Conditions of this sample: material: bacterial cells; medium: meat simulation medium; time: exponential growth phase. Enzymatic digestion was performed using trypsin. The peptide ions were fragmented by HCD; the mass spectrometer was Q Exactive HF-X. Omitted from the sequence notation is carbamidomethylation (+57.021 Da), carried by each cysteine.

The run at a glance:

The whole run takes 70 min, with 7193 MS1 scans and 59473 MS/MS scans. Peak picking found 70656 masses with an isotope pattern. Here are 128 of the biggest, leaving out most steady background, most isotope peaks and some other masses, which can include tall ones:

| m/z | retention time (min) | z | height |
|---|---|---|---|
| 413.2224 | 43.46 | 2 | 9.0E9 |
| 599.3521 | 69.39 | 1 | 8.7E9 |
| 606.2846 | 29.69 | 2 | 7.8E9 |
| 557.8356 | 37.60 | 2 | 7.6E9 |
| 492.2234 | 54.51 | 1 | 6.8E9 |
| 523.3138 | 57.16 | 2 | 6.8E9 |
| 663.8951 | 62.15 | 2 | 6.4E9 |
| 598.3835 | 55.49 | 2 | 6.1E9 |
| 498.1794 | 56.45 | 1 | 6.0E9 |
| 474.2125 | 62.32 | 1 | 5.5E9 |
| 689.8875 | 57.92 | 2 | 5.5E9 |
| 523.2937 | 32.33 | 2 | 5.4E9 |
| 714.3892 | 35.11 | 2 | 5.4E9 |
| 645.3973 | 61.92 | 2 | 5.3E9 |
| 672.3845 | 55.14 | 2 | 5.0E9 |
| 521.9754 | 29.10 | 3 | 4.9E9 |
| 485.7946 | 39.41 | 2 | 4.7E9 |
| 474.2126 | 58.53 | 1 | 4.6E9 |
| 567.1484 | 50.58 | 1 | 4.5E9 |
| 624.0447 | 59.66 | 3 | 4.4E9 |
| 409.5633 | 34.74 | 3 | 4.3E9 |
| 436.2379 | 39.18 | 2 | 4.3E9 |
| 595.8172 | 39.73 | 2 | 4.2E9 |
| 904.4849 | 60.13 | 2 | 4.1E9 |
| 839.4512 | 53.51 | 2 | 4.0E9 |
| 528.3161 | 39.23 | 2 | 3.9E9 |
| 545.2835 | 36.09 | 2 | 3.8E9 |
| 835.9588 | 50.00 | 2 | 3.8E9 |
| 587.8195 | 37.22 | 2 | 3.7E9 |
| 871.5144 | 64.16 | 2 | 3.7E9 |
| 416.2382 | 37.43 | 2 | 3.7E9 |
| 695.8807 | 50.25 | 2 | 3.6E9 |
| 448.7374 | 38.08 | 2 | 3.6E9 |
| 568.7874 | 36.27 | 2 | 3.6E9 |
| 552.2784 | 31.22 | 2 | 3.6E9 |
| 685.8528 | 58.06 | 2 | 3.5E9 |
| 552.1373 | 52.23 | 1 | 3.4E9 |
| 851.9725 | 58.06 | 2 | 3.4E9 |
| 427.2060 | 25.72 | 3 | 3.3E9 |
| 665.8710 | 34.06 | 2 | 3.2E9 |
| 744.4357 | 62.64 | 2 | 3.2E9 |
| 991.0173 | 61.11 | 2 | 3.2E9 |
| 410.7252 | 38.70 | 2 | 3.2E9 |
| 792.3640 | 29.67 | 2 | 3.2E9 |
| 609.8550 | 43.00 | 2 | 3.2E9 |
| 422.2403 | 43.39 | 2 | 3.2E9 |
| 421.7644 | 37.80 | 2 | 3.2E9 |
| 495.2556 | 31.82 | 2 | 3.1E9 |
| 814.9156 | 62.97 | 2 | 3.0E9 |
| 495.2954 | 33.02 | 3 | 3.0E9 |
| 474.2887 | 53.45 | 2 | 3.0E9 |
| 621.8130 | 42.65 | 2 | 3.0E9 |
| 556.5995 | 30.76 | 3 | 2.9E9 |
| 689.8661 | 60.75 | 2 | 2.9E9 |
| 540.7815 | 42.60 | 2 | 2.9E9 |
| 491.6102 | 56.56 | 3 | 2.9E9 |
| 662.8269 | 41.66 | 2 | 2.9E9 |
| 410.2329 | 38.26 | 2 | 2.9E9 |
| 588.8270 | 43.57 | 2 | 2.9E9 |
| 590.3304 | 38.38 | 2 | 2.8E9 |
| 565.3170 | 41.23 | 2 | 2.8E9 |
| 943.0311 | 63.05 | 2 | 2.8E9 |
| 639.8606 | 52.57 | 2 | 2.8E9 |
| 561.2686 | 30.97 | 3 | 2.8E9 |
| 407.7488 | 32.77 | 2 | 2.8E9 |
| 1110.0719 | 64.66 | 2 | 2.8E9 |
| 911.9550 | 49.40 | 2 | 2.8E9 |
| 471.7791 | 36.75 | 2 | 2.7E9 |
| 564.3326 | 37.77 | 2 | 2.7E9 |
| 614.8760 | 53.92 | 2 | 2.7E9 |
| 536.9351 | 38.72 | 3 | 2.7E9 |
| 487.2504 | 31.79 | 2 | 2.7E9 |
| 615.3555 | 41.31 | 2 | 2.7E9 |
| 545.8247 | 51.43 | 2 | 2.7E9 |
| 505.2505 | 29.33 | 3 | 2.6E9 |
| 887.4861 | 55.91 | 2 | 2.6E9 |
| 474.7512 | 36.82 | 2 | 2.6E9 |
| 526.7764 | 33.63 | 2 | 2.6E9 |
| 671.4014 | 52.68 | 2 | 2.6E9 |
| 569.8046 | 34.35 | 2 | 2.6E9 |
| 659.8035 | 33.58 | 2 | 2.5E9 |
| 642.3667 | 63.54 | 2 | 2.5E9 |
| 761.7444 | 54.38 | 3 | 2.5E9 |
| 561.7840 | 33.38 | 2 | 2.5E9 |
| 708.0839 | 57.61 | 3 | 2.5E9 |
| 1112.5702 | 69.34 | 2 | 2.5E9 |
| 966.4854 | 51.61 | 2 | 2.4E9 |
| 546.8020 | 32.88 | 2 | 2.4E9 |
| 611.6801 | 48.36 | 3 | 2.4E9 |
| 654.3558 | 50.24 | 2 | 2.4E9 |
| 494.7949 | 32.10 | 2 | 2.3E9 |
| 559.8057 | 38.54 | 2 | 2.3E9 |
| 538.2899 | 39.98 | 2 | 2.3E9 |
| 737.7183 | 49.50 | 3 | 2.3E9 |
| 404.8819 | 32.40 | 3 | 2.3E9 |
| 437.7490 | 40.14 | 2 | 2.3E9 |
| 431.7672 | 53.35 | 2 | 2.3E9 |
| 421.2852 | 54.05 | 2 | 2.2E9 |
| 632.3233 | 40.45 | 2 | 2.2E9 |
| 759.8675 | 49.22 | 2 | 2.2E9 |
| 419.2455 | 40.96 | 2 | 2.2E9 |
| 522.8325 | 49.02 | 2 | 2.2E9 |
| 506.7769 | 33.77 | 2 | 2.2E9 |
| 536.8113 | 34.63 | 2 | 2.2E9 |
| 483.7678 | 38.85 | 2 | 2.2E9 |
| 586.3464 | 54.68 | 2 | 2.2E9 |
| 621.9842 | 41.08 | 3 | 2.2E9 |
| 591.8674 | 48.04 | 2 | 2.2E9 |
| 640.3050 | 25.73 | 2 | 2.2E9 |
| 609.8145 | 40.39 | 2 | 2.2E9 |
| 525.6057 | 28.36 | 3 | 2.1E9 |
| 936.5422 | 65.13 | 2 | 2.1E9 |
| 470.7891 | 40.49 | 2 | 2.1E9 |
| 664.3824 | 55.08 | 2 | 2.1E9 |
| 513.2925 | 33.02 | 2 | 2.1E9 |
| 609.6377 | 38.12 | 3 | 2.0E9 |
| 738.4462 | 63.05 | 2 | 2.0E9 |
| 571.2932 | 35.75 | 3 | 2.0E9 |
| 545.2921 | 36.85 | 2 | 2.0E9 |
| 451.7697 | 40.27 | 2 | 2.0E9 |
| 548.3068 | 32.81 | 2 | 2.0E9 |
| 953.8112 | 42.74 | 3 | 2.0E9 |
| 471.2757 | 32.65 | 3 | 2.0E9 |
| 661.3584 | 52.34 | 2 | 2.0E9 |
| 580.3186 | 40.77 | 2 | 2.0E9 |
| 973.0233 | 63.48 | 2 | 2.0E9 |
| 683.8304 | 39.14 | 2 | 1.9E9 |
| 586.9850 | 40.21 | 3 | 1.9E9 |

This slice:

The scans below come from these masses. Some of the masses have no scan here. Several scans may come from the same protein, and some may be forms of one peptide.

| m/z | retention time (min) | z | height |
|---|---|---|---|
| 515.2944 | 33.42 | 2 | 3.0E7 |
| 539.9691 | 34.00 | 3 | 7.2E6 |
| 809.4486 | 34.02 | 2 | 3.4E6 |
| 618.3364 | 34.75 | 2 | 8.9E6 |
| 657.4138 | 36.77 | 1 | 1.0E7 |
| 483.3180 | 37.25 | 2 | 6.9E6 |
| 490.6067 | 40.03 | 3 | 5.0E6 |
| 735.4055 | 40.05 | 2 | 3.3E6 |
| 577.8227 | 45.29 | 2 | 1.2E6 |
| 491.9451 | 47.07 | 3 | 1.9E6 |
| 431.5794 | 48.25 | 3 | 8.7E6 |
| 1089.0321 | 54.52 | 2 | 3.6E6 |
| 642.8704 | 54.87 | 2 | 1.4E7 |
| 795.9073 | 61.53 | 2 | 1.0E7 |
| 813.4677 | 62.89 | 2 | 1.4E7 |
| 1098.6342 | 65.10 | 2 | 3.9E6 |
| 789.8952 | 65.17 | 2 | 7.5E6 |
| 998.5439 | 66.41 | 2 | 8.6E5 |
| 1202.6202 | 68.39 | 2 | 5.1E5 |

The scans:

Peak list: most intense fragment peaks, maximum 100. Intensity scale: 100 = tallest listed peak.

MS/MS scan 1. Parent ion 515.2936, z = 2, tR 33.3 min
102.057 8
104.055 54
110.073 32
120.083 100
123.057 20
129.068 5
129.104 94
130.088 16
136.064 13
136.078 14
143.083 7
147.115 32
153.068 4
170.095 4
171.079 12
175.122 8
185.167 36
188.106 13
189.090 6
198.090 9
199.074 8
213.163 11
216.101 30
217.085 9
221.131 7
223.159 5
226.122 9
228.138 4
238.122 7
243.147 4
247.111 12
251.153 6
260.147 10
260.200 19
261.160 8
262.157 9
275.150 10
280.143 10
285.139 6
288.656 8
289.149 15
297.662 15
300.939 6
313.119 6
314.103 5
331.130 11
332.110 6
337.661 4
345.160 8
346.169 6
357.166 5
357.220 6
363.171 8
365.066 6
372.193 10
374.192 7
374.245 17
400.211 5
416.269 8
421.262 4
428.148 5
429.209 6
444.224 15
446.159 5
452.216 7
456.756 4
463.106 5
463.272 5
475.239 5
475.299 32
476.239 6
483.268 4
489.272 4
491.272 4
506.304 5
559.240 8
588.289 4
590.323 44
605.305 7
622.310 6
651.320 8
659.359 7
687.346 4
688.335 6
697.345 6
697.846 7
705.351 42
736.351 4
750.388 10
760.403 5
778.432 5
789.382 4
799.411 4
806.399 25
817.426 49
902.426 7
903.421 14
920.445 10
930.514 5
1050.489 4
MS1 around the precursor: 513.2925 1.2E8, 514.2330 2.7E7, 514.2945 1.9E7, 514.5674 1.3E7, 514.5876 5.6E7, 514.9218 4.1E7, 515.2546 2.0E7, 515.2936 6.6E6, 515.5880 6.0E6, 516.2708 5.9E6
Top hit: VLGTNEGAIR
Certainty: good, 90%
Lower-ranked matches: -
From: GNAT family N-acetyltransferase (CKN69_03805, A0A7Z8G504)
Assigned peaks: y8 at 817.426 | a2 at 185.167 | b2 at 213.163 | y7-NH3^2 at 372.193 | y1 at 175.122 | y4 at 416.269 | Imm-E at 102.057 | y6 at 659.359 | y7 at 760.403 | y8-H2O^2 at 400.211 | y9 at 930.514 | y8-H2O at 799.411 | y9-H2O^2 at 456.756

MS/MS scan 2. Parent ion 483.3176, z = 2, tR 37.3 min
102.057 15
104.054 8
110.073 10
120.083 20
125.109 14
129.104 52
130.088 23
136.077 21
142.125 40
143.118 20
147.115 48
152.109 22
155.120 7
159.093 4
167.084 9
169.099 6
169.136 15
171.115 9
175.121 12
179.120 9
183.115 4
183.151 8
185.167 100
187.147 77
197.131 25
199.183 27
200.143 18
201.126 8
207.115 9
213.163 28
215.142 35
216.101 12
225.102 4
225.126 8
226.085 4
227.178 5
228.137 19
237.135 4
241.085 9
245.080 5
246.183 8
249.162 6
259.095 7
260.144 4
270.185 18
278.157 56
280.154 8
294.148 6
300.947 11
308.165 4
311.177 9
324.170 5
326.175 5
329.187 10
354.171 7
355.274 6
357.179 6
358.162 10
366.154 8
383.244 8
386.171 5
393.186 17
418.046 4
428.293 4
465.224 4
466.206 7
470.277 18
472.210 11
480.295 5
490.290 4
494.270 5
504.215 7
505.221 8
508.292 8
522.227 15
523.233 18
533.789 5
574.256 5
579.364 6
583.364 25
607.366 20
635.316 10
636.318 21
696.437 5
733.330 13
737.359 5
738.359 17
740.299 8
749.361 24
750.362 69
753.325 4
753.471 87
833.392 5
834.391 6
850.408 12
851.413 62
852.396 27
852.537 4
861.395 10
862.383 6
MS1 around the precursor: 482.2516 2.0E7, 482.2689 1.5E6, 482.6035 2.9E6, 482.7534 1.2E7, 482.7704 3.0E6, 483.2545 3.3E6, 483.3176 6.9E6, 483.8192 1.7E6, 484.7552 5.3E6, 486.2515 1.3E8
Top hit: LVGIISHVK
Certainty: firm, 99%
Lower-ranked matches: -
From: Nuclease SbcCD subunit C (CKN69_09355, A0A7Z8CXX8)
Assigned peaks: a2 at 185.167 | y7 at 753.471 | y1-H2O at 129.104 | y1 at 147.115 | b2 at 213.163 | y5 at 583.364 | y1-NH3 at 130.088 | y4 at 470.277 | b3 at 270.185 | Imm-H at 110.073 | y2 at 246.183 | y3 at 383.244 | y6 at 696.437 | int. SHV at 324.170 | y8 at 852.537
Looks chimeric with: LTNLEDMK (2+), giving b2 at 215.142 | y2 at 278.157 | b3 at 329.187 | y3 at 393.186 | y4 at 522.227 | y5 at 635.316 | y6 at 749.361 | y7 at 850.408

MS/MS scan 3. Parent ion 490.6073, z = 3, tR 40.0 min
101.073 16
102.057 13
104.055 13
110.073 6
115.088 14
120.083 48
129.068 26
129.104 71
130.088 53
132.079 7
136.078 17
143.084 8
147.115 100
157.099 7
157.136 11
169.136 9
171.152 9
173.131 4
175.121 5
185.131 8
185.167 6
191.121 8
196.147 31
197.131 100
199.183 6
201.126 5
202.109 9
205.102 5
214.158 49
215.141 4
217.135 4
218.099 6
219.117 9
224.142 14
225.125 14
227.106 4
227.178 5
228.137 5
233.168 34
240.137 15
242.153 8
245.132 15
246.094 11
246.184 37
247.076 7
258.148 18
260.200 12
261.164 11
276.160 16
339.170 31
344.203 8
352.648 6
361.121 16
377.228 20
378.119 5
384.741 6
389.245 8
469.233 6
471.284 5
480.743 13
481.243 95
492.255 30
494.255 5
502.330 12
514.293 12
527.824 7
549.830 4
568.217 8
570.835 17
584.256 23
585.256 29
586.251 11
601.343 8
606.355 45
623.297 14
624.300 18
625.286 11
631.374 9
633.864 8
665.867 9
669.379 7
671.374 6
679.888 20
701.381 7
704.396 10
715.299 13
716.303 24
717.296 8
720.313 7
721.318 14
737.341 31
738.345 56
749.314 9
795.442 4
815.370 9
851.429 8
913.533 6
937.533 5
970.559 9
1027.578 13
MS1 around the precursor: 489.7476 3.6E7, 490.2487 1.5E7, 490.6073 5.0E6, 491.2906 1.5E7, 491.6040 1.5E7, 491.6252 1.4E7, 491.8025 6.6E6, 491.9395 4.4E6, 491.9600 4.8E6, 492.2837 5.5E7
Top hit: NQEKPELELIEK
Certainty: good, 90%
Lower-ranked matches: -
From: Nuclease SbcCD subunit C (CKN69_09355, A0A7Z8CXX8)
Assigned peaks: y1 at 147.115 | y1-H2O at 129.104 | y1-NH3 at 130.088 | y2-H2O at 258.148 | Imm-Q at 101.073 | y2 at 276.160 | Imm-E at 102.057 | y4 at 502.330 | y5 at 631.374 | y8 at 970.559 | y3 at 389.245 | y11-H2O^2 at 669.379 | y9^2 at 549.830

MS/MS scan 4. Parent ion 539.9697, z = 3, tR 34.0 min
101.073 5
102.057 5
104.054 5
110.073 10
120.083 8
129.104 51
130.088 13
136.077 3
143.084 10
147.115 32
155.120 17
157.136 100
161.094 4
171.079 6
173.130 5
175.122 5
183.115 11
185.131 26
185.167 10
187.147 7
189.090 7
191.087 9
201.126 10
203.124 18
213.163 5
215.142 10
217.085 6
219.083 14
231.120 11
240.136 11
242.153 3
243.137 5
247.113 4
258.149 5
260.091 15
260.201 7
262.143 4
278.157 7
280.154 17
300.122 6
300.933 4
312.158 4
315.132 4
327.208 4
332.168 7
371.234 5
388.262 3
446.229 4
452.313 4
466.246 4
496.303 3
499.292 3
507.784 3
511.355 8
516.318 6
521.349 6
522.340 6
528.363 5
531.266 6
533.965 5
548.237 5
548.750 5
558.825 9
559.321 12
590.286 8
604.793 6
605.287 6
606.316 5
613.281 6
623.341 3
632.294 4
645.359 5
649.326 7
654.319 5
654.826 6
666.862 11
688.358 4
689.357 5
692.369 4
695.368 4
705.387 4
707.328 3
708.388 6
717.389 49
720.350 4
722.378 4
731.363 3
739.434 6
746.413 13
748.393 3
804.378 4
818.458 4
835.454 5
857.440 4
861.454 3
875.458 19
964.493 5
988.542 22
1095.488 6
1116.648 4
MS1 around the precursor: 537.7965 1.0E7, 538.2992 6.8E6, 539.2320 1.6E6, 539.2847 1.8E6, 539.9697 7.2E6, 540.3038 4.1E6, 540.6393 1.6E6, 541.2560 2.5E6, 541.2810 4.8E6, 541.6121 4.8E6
Top hit: AITSEKLETEQQLK
Certainty: firm, 99%
Lower-ranked matches: -
From: Nuclease SbcCD subunit C (CKN69_09355, A0A7Z8CXX8)
Assigned peaks: a2 at 157.136 | y1-H2O at 129.104 | y12^2 at 717.389 | y1 at 147.115 | b2 at 185.131 | y8 at 988.542 | y7 at 875.458 | y6 at 746.413 | y1-NH3 at 130.088 | y11^2 at 666.862 | y9^2 at 558.825 | y2 at 260.201 | y4 at 516.318 | y12-H2O^2 at 708.388 | y5 at 645.359 | Imm-E at 102.057 | parent-H2O^3 at 533.965 | y3-NH3 at 371.234 | Imm-Q at 101.073 | y7-H2O at 857.440 | int. TSEK at 446.229 | y9 at 1116.648 | y3 at 388.262 | y10^2 at 623.341 | y4-NH3 at 499.292
Looks chimeric with: GHTVAM[Oxidation]VTDVGGVDDK (3+), giving y2 at 262.143 | b5 at 466.246 | y6 at 590.286 | b6 at 613.281 | y7 at 689.357

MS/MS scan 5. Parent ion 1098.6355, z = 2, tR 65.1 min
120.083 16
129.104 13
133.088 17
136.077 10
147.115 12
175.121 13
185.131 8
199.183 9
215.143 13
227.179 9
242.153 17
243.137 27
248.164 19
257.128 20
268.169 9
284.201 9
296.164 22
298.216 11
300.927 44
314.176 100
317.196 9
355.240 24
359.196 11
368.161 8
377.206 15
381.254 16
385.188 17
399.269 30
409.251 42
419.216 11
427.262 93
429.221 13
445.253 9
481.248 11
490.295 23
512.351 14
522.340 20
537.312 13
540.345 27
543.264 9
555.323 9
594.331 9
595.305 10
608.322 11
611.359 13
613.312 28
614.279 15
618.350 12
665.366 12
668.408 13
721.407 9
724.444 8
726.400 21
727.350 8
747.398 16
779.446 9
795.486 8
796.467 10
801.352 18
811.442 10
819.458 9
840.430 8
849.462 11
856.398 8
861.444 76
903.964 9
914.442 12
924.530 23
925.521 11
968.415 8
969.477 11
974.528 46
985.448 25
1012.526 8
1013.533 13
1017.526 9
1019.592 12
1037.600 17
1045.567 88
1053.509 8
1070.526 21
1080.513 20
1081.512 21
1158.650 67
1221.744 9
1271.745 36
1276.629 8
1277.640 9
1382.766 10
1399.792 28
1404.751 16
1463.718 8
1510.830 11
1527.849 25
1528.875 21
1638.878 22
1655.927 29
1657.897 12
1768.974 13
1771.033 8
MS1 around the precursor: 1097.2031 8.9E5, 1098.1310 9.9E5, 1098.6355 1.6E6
Top hit: ELALIQQQLLAINEQLETK picked at isotope +1
Certainty: firm, 99%
Lower-ranked matches: -
From: Nuclease SbcCD subunit C (CKN69_09355, A0A7Z8CXX8)
Assigned peaks: b3 at 314.176 | b4 at 427.262 | y9 at 1045.567 | y7 at 861.444 | y10 at 1158.650 | y8 at 974.528 | b4-H2O at 409.251 | y11 at 1271.745 | y14 at 1655.927 | y12 at 1399.792 | b2 at 243.137 | b5 at 540.345 | y13 at 1527.849 | int. LIQ at 355.240 | y4 at 490.295 | b8 at 924.530 | b3-H2O at 296.164 | y14-NH3 at 1638.878 | b5-H2O at 522.340 | int. QQ at 257.128 | y2 at 248.164 | b9 at 1037.600 | int. QQQ at 385.188 | int. IQ at 242.153 | y6 at 747.398 | y3 at 377.206 | a5 at 512.351 | y1-H2O at 129.104 | b6 at 668.408 | a2 at 215.143 | y5 at 618.350 | b9-H2O at 1019.592 | y1 at 147.115 | int. LAL at 298.216 | y3-H2O at 359.196 | y13-NH3 at 1510.830 | b7 at 796.467 | y12-NH3 at 1382.766 | int. LI at 227.179 | b11 at 1221.744 | int. LI-CO at 199.183 | y14-H2O^2 at 819.458 | b7-NH3 at 779.446 | int. LA at 185.131

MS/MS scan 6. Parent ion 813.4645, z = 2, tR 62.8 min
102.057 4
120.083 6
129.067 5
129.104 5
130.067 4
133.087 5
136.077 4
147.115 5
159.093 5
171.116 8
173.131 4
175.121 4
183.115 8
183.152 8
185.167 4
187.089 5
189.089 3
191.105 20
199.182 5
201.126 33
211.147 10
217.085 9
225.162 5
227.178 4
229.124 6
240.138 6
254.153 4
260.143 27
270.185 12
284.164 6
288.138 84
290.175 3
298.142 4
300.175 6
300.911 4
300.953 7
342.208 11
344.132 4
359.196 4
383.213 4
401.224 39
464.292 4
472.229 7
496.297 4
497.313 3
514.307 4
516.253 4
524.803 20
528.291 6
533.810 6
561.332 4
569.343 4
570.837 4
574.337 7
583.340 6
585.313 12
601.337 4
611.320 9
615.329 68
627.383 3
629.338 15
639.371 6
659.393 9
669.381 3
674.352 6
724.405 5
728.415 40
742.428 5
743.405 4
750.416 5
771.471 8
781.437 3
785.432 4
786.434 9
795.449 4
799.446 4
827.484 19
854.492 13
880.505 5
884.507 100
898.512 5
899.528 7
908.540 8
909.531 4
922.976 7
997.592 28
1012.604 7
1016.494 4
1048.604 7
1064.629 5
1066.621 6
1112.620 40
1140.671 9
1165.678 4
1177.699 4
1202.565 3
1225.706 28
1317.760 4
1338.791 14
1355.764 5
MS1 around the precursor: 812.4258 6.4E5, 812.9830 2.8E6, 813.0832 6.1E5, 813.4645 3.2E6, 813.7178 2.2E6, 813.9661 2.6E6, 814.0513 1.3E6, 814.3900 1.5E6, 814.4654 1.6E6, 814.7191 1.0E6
Top hit: TWLLDIGVLPSAQGR
Certainty: firm, 99%
Lower-ranked matches: -
From: GNAT family N-acetyltransferase (CKN69_03805, A0A7Z8G504)
Assigned peaks: y9 at 884.507 | b2 at 288.138 | y6 at 615.329 | y11 at 1112.620 | y7 at 728.415 | b3 at 401.224 | y12 at 1225.706 | y10 at 997.592 | a2 at 260.143 | y8 at 827.484 | b5 at 629.338 | y13 at 1338.791 | int. IGV at 270.185 | int. LLD at 342.208 | int. LP at 211.147 | int. LP-CO at 183.152 | int. IG at 171.116 | int. WL at 300.175 | int. WLLD at 528.291 | b6 at 742.428 | int. LL-CO at 199.182 | Imm-W at 159.093 | b8-H2O at 880.505 | b8 at 898.512 | b4 at 514.307 | int. LL at 227.178 | b3-H2O at 383.213 | b4-H2O at 496.297 | y1 at 175.121 | b7 at 799.446 | b7-H2O at 781.437

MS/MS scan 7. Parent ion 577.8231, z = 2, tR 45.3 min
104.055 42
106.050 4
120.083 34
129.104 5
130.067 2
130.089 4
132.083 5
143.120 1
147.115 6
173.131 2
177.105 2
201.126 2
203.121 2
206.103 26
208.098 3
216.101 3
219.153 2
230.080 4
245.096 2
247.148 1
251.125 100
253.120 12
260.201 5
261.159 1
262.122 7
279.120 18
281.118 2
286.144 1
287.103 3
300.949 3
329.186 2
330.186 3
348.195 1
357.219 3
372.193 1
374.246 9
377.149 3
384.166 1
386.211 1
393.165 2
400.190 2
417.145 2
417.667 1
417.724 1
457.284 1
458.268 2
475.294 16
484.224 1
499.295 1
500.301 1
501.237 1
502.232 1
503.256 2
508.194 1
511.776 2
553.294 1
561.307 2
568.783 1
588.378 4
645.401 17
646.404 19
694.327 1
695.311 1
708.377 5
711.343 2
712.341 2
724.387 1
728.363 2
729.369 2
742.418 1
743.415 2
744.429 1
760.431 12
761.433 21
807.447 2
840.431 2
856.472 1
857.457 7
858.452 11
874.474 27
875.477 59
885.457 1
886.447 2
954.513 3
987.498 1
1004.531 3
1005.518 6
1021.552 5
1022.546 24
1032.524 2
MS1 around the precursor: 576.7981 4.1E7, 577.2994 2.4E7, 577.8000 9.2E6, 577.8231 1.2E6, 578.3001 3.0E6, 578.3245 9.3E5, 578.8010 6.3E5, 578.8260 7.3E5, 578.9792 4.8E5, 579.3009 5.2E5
Top hit: VTFVFTAQNK
Certainty: good, 90%
Lower-ranked matches: -
From: Nuclease SbcCD subunit C (CKN69_09355, A0A7Z8CXX8)
Assigned peaks: Imm-F at 120.083 | y1 at 147.115 | y1-H2O at 129.104 | y6 at 708.377 | y1-NH3 at 130.089 | b3-H2O at 330.186 | y8 at 954.513 | a2 at 173.131 | y7 at 807.447 | y5 at 561.307 | b2 at 201.126 | y3-NH3 at 372.193 | b3 at 348.195 | y2 at 261.159
Looks chimeric with: MFNDGLTNLK (2+), giving y2 at 260.201 | b2 at 279.120 | y3 at 374.246 | b3 at 393.165 | y4 at 475.294 | b4 at 508.194 | y5 at 588.378 | y6 at 645.401 | y7 at 760.431 | y8 at 874.474

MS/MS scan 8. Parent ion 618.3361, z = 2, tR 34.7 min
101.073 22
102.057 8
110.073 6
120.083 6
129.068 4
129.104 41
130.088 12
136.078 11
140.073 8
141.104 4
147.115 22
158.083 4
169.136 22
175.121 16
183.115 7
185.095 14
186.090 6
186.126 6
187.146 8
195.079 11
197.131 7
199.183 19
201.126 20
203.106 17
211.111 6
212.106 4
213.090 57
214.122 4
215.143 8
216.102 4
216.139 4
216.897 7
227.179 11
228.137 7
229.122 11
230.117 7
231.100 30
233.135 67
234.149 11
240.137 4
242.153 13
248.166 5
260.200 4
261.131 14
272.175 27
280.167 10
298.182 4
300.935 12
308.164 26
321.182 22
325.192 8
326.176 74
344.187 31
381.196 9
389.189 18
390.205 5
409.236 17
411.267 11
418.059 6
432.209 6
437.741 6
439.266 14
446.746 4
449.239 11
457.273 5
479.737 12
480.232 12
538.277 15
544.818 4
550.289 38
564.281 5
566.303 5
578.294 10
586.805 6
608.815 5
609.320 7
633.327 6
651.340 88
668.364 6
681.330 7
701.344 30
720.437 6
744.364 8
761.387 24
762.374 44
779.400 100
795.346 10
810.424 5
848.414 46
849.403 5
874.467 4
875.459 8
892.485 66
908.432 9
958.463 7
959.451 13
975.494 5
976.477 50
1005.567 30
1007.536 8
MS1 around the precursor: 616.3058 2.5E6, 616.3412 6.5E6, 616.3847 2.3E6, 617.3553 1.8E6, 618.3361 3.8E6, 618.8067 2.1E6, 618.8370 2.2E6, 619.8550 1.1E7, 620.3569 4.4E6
Top hit: ETLLQTTQSSK
Certainty: firm, 99%
Lower-ranked matches: -
From: Nuclease SbcCD subunit C (CKN69_09355, A0A7Z8CXX8)
Assigned peaks: y7 at 779.400 | y6 at 651.340 | b3-H2O at 326.176 | y8 at 892.485 | b2-H2O at 213.090 | y7-NH3 at 762.374 | y1-H2O at 129.104 | y5 at 550.289 | b3 at 344.187 | b2 at 231.100 | y9 at 1005.567 | y7-H2O at 761.387 | y3 at 321.182 | Imm-Q at 101.073 | y1 at 147.115 | int. LL-CO at 199.183 | a2 at 203.106 | b4-H2O at 439.266 | int. LQ at 242.153 | y1-NH3 at 130.088 | y4 at 449.239 | int. LL at 227.179 | y2 at 234.149 | y7-H2O^2 at 381.196 | int. TL-CO at 187.146 | y8-NH3 at 875.459 | int. TL at 215.143 | a1 at 102.057 | int. TL-H2O at 197.131 | int. QT at 230.117 | y6-H2O at 633.327 | y4-NH3 at 432.209 | b6-H2O at 668.364 | y8-H2O^2 at 437.741 | b4 at 457.273 | y7^2 at 390.205 | y8^2 at 446.746 | y2-H2O at 216.139 | y8-H2O at 874.467 | int. QS at 216.102 | int. QT-H2O at 212.106
Looks chimeric with: M[Oxidation]IQFYEHPR (2+), giving y1 at 175.121 | b2 at 261.131 | y2 at 272.175 | b3 at 389.189 | y3 at 409.236 | y4 at 538.277 | y5 at 701.344 | y6 at 848.414 | y7 at 976.477

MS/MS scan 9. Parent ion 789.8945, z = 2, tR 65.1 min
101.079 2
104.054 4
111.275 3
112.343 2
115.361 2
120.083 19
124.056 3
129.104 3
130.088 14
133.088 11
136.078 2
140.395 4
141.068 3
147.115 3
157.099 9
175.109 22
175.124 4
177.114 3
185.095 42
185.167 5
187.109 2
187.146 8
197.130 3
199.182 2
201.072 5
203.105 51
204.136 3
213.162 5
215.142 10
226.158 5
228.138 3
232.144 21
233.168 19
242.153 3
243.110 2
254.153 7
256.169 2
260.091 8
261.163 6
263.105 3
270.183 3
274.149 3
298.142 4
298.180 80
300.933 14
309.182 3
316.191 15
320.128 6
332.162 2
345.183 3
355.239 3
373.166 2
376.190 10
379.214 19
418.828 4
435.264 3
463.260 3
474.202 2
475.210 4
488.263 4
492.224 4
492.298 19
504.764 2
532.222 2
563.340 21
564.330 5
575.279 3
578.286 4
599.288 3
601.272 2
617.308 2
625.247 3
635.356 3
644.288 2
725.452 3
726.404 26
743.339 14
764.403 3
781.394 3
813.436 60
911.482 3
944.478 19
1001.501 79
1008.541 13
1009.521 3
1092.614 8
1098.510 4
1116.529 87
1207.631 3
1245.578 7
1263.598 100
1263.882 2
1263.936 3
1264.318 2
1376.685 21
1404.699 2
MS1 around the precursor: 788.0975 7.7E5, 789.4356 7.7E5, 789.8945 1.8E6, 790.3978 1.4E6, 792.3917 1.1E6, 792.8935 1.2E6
Top hit: TTIFDGMSYALFGR
Certainty: firm, 99%
Lower-ranked matches: -
From: Nuclease SbcCD subunit C (CKN69_09355, A0A7Z8CXX8)
Assigned peaks: y11 at 1263.598 | y10 at 1116.529 | b3-H2O at 298.180 | y9 at 1001.501 | y7 at 813.436 | b2 at 203.105 | b2-H2O at 185.095 | y6 at 726.404 | a2 at 175.109 | y2 at 232.144 | y5 at 563.340 | y12 at 1376.685 | y3 at 379.214 | int. IF-CO at 233.168 | Imm-F at 120.083 | y4 at 492.298 | y8 at 944.478 | b3 at 316.191 | int. IFD at 376.190 | int. TI at 215.142 | int. TI-CO at 187.146 | y11-H2O at 1245.578 | int. FDG at 320.128 | int. IF at 261.163 | y10-H2O at 1098.510 | Imm-M at 104.054 | b5 at 578.286 | int. FD at 263.105 | b4 at 463.260 | int. TI-H2O at 197.130 | a4 at 435.264 | Imm-Y at 136.078

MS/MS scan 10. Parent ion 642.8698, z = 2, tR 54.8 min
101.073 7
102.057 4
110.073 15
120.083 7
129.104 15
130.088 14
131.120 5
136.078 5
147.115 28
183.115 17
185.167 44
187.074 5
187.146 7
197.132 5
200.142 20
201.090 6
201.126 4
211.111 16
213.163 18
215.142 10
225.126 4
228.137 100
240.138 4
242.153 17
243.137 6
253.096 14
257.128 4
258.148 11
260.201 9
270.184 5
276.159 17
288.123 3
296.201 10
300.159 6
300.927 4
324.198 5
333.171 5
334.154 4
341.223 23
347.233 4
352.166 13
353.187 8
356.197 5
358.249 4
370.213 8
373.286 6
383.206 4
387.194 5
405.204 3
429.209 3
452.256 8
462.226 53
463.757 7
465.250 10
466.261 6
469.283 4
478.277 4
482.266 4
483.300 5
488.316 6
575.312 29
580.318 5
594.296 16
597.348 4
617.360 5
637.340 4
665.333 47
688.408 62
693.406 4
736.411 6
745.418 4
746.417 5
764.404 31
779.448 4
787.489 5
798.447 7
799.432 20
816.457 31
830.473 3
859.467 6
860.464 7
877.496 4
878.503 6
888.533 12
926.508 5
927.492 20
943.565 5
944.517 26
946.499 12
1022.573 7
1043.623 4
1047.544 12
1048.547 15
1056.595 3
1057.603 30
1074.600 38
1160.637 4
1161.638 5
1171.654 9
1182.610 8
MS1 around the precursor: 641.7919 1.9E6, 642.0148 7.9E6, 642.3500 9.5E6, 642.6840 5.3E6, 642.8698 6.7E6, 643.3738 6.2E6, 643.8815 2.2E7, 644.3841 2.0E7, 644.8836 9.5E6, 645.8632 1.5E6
Top hit: LNLQQLIGEEK
Certainty: firm, 99%
Lower-ranked matches: -
From: Nuclease SbcCD subunit C (CKN69_09355, A0A7Z8CXX8)
Assigned peaks: b2 at 228.137 | y4 at 462.226 | y7 at 816.457 | y9 at 1057.603 | y5 at 575.312 | y1 at 147.115 | y8 at 944.517 | b3 at 341.223 | y8-NH3 at 927.492 | y7-NH3 at 799.432 | a2 at 200.142 | y2 at 276.159 | int. LQ at 242.153 | b2-NH3 at 211.111 | y1-H2O at 129.104 | y1-NH3 at 130.088 | y2-H2O at 258.148 | y10 at 1171.654 | int. LQQ at 370.213 | b4-NH3 at 452.256 | y7-H2O at 798.447 | y8-H2O^2 at 463.757 | Imm-Q at 101.073 | int. IGE at 300.159 | b3-NH3 at 324.198 | b5-NH3 at 580.318 | y3-H2O at 387.194 | y8-H2O at 926.508 | int. NLQ at 356.197 | int. GE at 187.074 | int. LQQL at 483.300 | Imm-E at 102.057 | b4 at 469.283 | b5 at 597.348 | b6-NH3 at 693.406 | int. QQ at 257.128 | y3 at 405.204

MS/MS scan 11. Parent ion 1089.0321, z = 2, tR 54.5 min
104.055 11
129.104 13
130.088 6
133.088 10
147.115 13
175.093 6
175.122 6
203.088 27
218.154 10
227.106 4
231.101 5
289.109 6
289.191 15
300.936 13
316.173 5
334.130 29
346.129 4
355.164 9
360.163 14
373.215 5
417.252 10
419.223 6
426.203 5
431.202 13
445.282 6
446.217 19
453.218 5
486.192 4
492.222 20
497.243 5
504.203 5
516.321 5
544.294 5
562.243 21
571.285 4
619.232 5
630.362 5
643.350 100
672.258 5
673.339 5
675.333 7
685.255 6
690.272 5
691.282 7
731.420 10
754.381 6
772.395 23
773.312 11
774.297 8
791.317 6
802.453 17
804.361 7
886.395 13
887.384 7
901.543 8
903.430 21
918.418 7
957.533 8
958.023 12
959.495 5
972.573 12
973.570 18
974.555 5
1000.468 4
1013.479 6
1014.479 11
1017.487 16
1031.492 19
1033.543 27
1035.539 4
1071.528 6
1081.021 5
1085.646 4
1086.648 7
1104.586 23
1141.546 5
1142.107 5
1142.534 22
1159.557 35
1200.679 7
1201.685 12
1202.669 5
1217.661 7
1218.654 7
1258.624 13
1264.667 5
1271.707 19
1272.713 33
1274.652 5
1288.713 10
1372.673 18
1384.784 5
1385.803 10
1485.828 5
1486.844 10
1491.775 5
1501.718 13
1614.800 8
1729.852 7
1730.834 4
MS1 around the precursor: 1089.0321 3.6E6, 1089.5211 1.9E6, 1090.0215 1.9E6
Top hit: MAMLDLENVQQMEPEQAAK picked at isotope +1
Certainty: good, 90%
Lower-ranked matches: -
From: Nuclease SbcCD subunit C (CKN69_09355, A0A7Z8CXX8)
Assigned peaks: y6 at 643.350 | y10 at 1159.557 | b3 at 334.130 | b2 at 203.088 | y7 at 772.395 | y10-NH3 at 1142.534 | y8 at 903.430 | b5 at 562.243 | y9 at 1031.492 | y12 at 1372.673 | b9 at 1017.487 | y3 at 289.191 | int. MLD at 360.163 | y13 at 1501.718 | y11 at 1258.624 | y1-H2O at 129.104 | int. AMLD at 431.202 | y1 at 147.115 | y18-NH3^2 at 1014.479 | Imm-M at 104.055 | y2 at 218.154 | y4 at 417.252 | int. PEQ at 355.164 | y14 at 1614.800 | b6 at 675.333 | b8 at 918.418 | y1-NH3 at 130.088 | y9-H2O at 1013.479 | a2 at 175.093 | y7-H2O at 754.381 | y10-H2O at 1141.546 | int. AML at 316.173 | int. PEQA at 426.203 | int. PEQAA at 497.243 | b9-NH3 at 1000.468 | int. EP at 227.106

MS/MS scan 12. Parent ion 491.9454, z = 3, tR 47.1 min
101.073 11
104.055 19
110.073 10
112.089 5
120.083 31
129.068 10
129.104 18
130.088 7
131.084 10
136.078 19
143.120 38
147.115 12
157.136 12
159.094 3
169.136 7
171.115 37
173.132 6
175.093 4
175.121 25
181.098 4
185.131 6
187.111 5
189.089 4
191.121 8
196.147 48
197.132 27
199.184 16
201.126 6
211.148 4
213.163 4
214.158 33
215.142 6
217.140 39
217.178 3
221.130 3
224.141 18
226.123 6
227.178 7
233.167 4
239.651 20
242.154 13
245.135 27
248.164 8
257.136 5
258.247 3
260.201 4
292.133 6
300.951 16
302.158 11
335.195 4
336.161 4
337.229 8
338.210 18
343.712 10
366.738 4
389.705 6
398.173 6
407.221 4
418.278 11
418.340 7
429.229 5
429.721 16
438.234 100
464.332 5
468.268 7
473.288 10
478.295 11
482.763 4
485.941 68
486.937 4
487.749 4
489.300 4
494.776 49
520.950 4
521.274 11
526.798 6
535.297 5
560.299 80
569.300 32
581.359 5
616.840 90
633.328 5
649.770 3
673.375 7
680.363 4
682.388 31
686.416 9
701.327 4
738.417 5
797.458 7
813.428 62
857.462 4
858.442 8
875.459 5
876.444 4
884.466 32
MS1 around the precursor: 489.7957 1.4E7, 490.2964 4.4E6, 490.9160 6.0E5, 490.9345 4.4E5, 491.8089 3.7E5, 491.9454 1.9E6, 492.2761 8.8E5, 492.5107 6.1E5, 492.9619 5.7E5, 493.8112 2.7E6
Top hit: QIIMLPQGDFRR
Certainty: firm, 99%
Lower-ranked matches: -
From: Nuclease SbcCD subunit C (CKN69_09355, A0A7Z8CXX8)
Assigned peaks: y7^2 at 438.234 | y10^2 at 616.840 | y9^2 at 560.299 | parent-H2O^3 at 485.941 | y8^2 at 494.776 | int. IM-CO at 217.140 | a2 at 214.158 | Imm-F at 120.083 | int. IM at 245.135 | y1 at 175.121 | y3^2 at 239.651 | Imm-M at 104.055 | b3-NH3 at 338.210 | b2-H2O at 224.141 | int. II-CO at 199.184 | y7-NH3^2 at 429.721 | b2 at 242.154 | y3 at 478.295 | a1 at 101.073 | b3-H2O at 337.229 | int. II at 227.178 | b4-H2O at 468.268 | int. PQ at 226.123 | int. PQGD at 398.173 | y6^2 at 389.705 | y7 at 875.459 | b5-H2O at 581.359 | y7-H2O^2 at 429.229 | Imm-R-NH3 at 112.089 | int. LP at 211.148
Looks chimeric with: VAMLSFSTK (2+), giving y1 at 147.115 | b2 at 171.115 | y2 at 248.164 | b3 at 302.158 | y3 at 335.195 | y5 at 569.300 | y6 at 682.388 | y7 at 813.428 | y8 at 884.466

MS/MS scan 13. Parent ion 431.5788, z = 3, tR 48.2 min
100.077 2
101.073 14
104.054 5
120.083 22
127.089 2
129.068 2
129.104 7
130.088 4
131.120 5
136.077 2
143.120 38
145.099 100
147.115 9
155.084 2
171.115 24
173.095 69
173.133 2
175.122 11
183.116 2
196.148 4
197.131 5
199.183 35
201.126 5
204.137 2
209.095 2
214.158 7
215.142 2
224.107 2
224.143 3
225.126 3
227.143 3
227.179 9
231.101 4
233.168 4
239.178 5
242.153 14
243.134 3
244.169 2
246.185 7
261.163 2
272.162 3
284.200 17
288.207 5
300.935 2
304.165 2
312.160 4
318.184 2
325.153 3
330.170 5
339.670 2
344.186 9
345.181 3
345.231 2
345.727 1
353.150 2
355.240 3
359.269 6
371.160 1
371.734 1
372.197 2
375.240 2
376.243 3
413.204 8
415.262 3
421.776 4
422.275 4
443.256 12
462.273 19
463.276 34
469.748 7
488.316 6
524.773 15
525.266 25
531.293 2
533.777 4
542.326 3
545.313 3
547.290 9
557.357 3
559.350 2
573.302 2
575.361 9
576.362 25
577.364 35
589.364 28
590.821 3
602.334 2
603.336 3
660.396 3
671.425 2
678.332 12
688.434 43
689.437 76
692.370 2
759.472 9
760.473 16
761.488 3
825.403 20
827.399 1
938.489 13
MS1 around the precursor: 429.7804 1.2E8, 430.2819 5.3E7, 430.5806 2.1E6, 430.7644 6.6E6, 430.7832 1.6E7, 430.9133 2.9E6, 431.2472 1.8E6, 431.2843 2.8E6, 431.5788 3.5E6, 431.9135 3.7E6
Top hit: ILQLFMDKER
Certainty: firm, 99%
Lower-ranked matches: -
From: Nuclease SbcCD subunit C (CKN69_09355, A0A7Z8CXX8)
Assigned peaks: a2 at 199.183 | y8-NH3^2 at 525.266 | Imm-F at 120.083 | y6 at 825.403 | y8-H2O^2 at 524.773 | Imm-Q at 101.073 | y7 at 938.489 | y5 at 678.332 | y1 at 175.122 | b2 at 227.179 | y4 at 547.290 | y6^2 at 413.204 | y7^2 at 469.748 | Imm-M at 104.054 | y8^2 at 533.777 | b3 at 355.240 | y2 at 304.165 | y5^2 at 339.670

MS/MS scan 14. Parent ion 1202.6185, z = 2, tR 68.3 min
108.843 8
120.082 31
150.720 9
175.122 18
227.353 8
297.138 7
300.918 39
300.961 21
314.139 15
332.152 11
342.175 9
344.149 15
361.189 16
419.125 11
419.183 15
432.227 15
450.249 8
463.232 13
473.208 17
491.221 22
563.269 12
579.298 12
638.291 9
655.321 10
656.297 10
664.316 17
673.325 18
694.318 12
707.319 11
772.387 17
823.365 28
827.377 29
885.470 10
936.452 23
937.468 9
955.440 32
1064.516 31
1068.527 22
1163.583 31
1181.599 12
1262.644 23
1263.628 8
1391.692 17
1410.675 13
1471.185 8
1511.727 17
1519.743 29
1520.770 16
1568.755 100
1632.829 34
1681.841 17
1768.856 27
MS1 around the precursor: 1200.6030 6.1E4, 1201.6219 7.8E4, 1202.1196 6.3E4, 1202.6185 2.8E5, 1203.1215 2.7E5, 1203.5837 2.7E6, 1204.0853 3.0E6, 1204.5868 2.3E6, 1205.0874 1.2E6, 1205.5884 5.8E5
Top hit: TTEVNQVIQEVVQLEDEQFR
Certainty: firm, 99%
Lower-ranked matches: -
From: Nuclease SbcCD subunit C (CKN69_09355, A0A7Z8CXX8)
Assigned peaks: y13 at 1632.829 | Imm-F at 120.082 | y9 at 1163.583 | y8 at 1064.516 | y12 at 1519.743 | y6 at 823.365 | y10 at 1262.644 | y7 at 936.452 | y1 at 175.122 | b6 at 673.325 | y11 at 1391.692 | b7 at 772.387 | b3-H2O at 314.139 | y5 at 694.318 | y4 at 579.298 | b3 at 332.152 | b8 at 885.470 | b6-NH3 at 656.297 | b6-H2O at 655.321 | y3 at 450.249

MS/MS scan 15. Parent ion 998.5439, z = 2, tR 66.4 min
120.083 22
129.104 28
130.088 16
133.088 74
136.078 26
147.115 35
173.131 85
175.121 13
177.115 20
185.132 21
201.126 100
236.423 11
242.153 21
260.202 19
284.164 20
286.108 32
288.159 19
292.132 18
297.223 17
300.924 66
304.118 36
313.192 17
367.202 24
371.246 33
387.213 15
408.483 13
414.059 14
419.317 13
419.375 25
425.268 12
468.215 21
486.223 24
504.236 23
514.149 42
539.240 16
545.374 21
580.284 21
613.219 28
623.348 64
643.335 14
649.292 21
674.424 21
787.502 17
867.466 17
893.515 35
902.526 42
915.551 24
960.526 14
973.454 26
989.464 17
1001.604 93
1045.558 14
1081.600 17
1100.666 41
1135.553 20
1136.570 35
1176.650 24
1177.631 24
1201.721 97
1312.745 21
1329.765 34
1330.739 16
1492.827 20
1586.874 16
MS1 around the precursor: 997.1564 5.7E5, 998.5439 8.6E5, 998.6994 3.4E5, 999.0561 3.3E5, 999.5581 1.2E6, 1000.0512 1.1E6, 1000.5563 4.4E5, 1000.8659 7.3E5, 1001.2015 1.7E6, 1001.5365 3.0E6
Top hit: SISTDYQTVVDIETALIK
Certainty: firm, 99%
Lower-ranked matches: -
From: Nuclease SbcCD subunit C (CKN69_09355, A0A7Z8CXX8)
Assigned peaks: b2 at 201.126 | y11 at 1201.721 | y9 at 1001.604 | a2 at 173.131 | y8 at 902.526 | y10 at 1100.666 | int. STD at 304.118 | y1 at 147.115 | int. STD-H2O at 286.108 | y1-H2O at 129.104 | Imm-Y at 136.078 | b5-H2O at 486.223 | b5 at 504.236 | int. AL at 185.132 | y5 at 545.374 | y12-NH3 at 1312.745 | b6-H2O at 649.292 | y6 at 674.424 | b3 at 288.159 | y2 at 260.202 | int. YQ at 292.132 | y7 at 787.502 | y1-NH3 at 130.088

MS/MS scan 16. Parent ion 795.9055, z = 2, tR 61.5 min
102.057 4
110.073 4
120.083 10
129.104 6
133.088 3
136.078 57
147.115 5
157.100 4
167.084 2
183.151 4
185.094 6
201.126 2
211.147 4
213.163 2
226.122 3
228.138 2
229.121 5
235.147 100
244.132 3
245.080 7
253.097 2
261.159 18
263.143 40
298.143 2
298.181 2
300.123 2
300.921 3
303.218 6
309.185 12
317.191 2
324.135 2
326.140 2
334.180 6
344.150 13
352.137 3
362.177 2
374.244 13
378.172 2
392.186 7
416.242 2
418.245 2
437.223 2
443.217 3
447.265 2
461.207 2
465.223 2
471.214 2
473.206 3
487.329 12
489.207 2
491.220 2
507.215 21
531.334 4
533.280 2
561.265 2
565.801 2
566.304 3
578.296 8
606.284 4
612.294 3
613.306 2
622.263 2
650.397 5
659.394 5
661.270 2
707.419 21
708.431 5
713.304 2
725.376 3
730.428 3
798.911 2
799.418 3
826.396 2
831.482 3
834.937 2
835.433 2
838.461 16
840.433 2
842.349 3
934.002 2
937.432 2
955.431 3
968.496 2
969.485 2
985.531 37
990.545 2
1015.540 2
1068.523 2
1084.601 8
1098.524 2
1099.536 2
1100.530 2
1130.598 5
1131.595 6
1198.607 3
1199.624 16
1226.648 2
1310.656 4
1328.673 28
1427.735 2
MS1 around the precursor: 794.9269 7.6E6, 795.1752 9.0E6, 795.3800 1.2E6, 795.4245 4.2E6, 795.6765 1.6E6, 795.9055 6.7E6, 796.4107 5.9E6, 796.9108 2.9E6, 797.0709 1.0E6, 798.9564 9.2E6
Top hit: YVEDVFMGYLLNK
Certainty: firm, 99%
Lower-ranked matches: -
From: GNAT family N-acetyltransferase (CKN69_03805, A0A7Z8G504)
Assigned peaks: a2 at 235.147 | Imm-Y at 136.078 | b2 at 263.143 | y8 at 985.531 | y11 at 1328.673 | y6 at 707.419 | b4 at 507.215 | y2 at 261.159 | y7 at 838.461 | y10 at 1199.624 | int. VED at 344.150 | y3 at 374.244 | y4 at 487.329 | Imm-F at 120.083 | y9 at 1084.601 | int. ED at 245.080 | b3 at 392.186 | y1-H2O at 129.104 | int. GYL at 334.180 | y1 at 147.115 | int. VE at 229.121 | y5 at 650.397 | b5 at 606.284 | Imm-E at 102.057 | y11-H2O at 1310.656 | y2-NH3 at 244.132 | int. VEDV at 443.217 | int. MGY at 352.137 | int. MGYL at 465.223 | int. EDVF at 491.220 | int. VED-H2O at 326.140 | int. VE-CO at 201.126 | b4-H2O at 489.207 | int. GYLL at 447.265 | y12 at 1427.735 | int. LN at 228.138 | y8-NH3 at 968.496 | int. DVF at 362.177

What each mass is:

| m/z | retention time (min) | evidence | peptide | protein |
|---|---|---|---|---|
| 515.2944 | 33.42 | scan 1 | VLGTNEGAIR | GNAT family N-acetyltransferase (A0A7Z8G504) |
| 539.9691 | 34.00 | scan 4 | AITSEKLETEQQLK | Nuclease SbcCD subunit C (A0A7Z8CXX8) |
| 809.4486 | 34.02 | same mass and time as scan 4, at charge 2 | AITSEKLETEQQLK | Nuclease SbcCD subunit C (A0A7Z8CXX8) |
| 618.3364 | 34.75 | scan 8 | ETLLQTTQSSK | Nuclease SbcCD subunit C (A0A7Z8CXX8) |
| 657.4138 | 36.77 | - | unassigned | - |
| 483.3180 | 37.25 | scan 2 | LVGIISHVK | Nuclease SbcCD subunit C (A0A7Z8CXX8) |
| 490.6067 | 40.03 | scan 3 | NQEKPELELIEK | Nuclease SbcCD subunit C (A0A7Z8CXX8) |
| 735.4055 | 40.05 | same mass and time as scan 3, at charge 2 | NQEKPELELIEK | Nuclease SbcCD subunit C (A0A7Z8CXX8) |
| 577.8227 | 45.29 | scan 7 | VTFVFTAQNK | Nuclease SbcCD subunit C (A0A7Z8CXX8) |
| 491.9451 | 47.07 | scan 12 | QIIMLPQGDFRR | Nuclease SbcCD subunit C (A0A7Z8CXX8) |
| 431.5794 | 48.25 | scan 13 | ILQLFMDKER | Nuclease SbcCD subunit C (A0A7Z8CXX8) |
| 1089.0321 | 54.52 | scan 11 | MAMLDLENVQQMEPEQAAK picked at isotope +1 | Nuclease SbcCD subunit C (A0A7Z8CXX8) |
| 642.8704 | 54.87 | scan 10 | LNLQQLIGEEK | Nuclease SbcCD subunit C (A0A7Z8CXX8) |
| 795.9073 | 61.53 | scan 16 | YVEDVFMGYLLNK | GNAT family N-acetyltransferase (A0A7Z8G504) |
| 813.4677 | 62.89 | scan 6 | TWLLDIGVLPSAQGR | GNAT family N-acetyltransferase (A0A7Z8G504) |
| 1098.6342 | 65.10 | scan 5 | ELALIQQQLLAINEQLETK picked at isotope +1 | Nuclease SbcCD subunit C (A0A7Z8CXX8) |
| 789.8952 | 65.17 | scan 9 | TTIFDGMSYALFGR | Nuclease SbcCD subunit C (A0A7Z8CXX8) |
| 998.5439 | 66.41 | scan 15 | SISTDYQTVVDIETALIK | Nuclease SbcCD subunit C (A0A7Z8CXX8) |
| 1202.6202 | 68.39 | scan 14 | TTEVNQVIQEVVQLEDEQFR | Nuclease SbcCD subunit C (A0A7Z8CXX8) |

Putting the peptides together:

- Scans 1, 6 and 16: 3 peptides of GNAT family N-acetyltransferase (CKN69_03805, A0A7Z8G504). These scans cover residues 77-91, 117-126 and 149-161 of its 161 residues.
- Scans 2, 3, 4, 5, 7, 8, 9, 10, 11, 12, 13, 14 and 15: 13 peptides of Nuclease SbcCD subunit C (CKN69_09355, A0A7Z8CXX8). These scans cover residues 41-54, 78-87, 132-163, 279-288, 342-374, 605-623, 652-673, 678-695, 804-815 and 1008-1016 of its 1044 residues.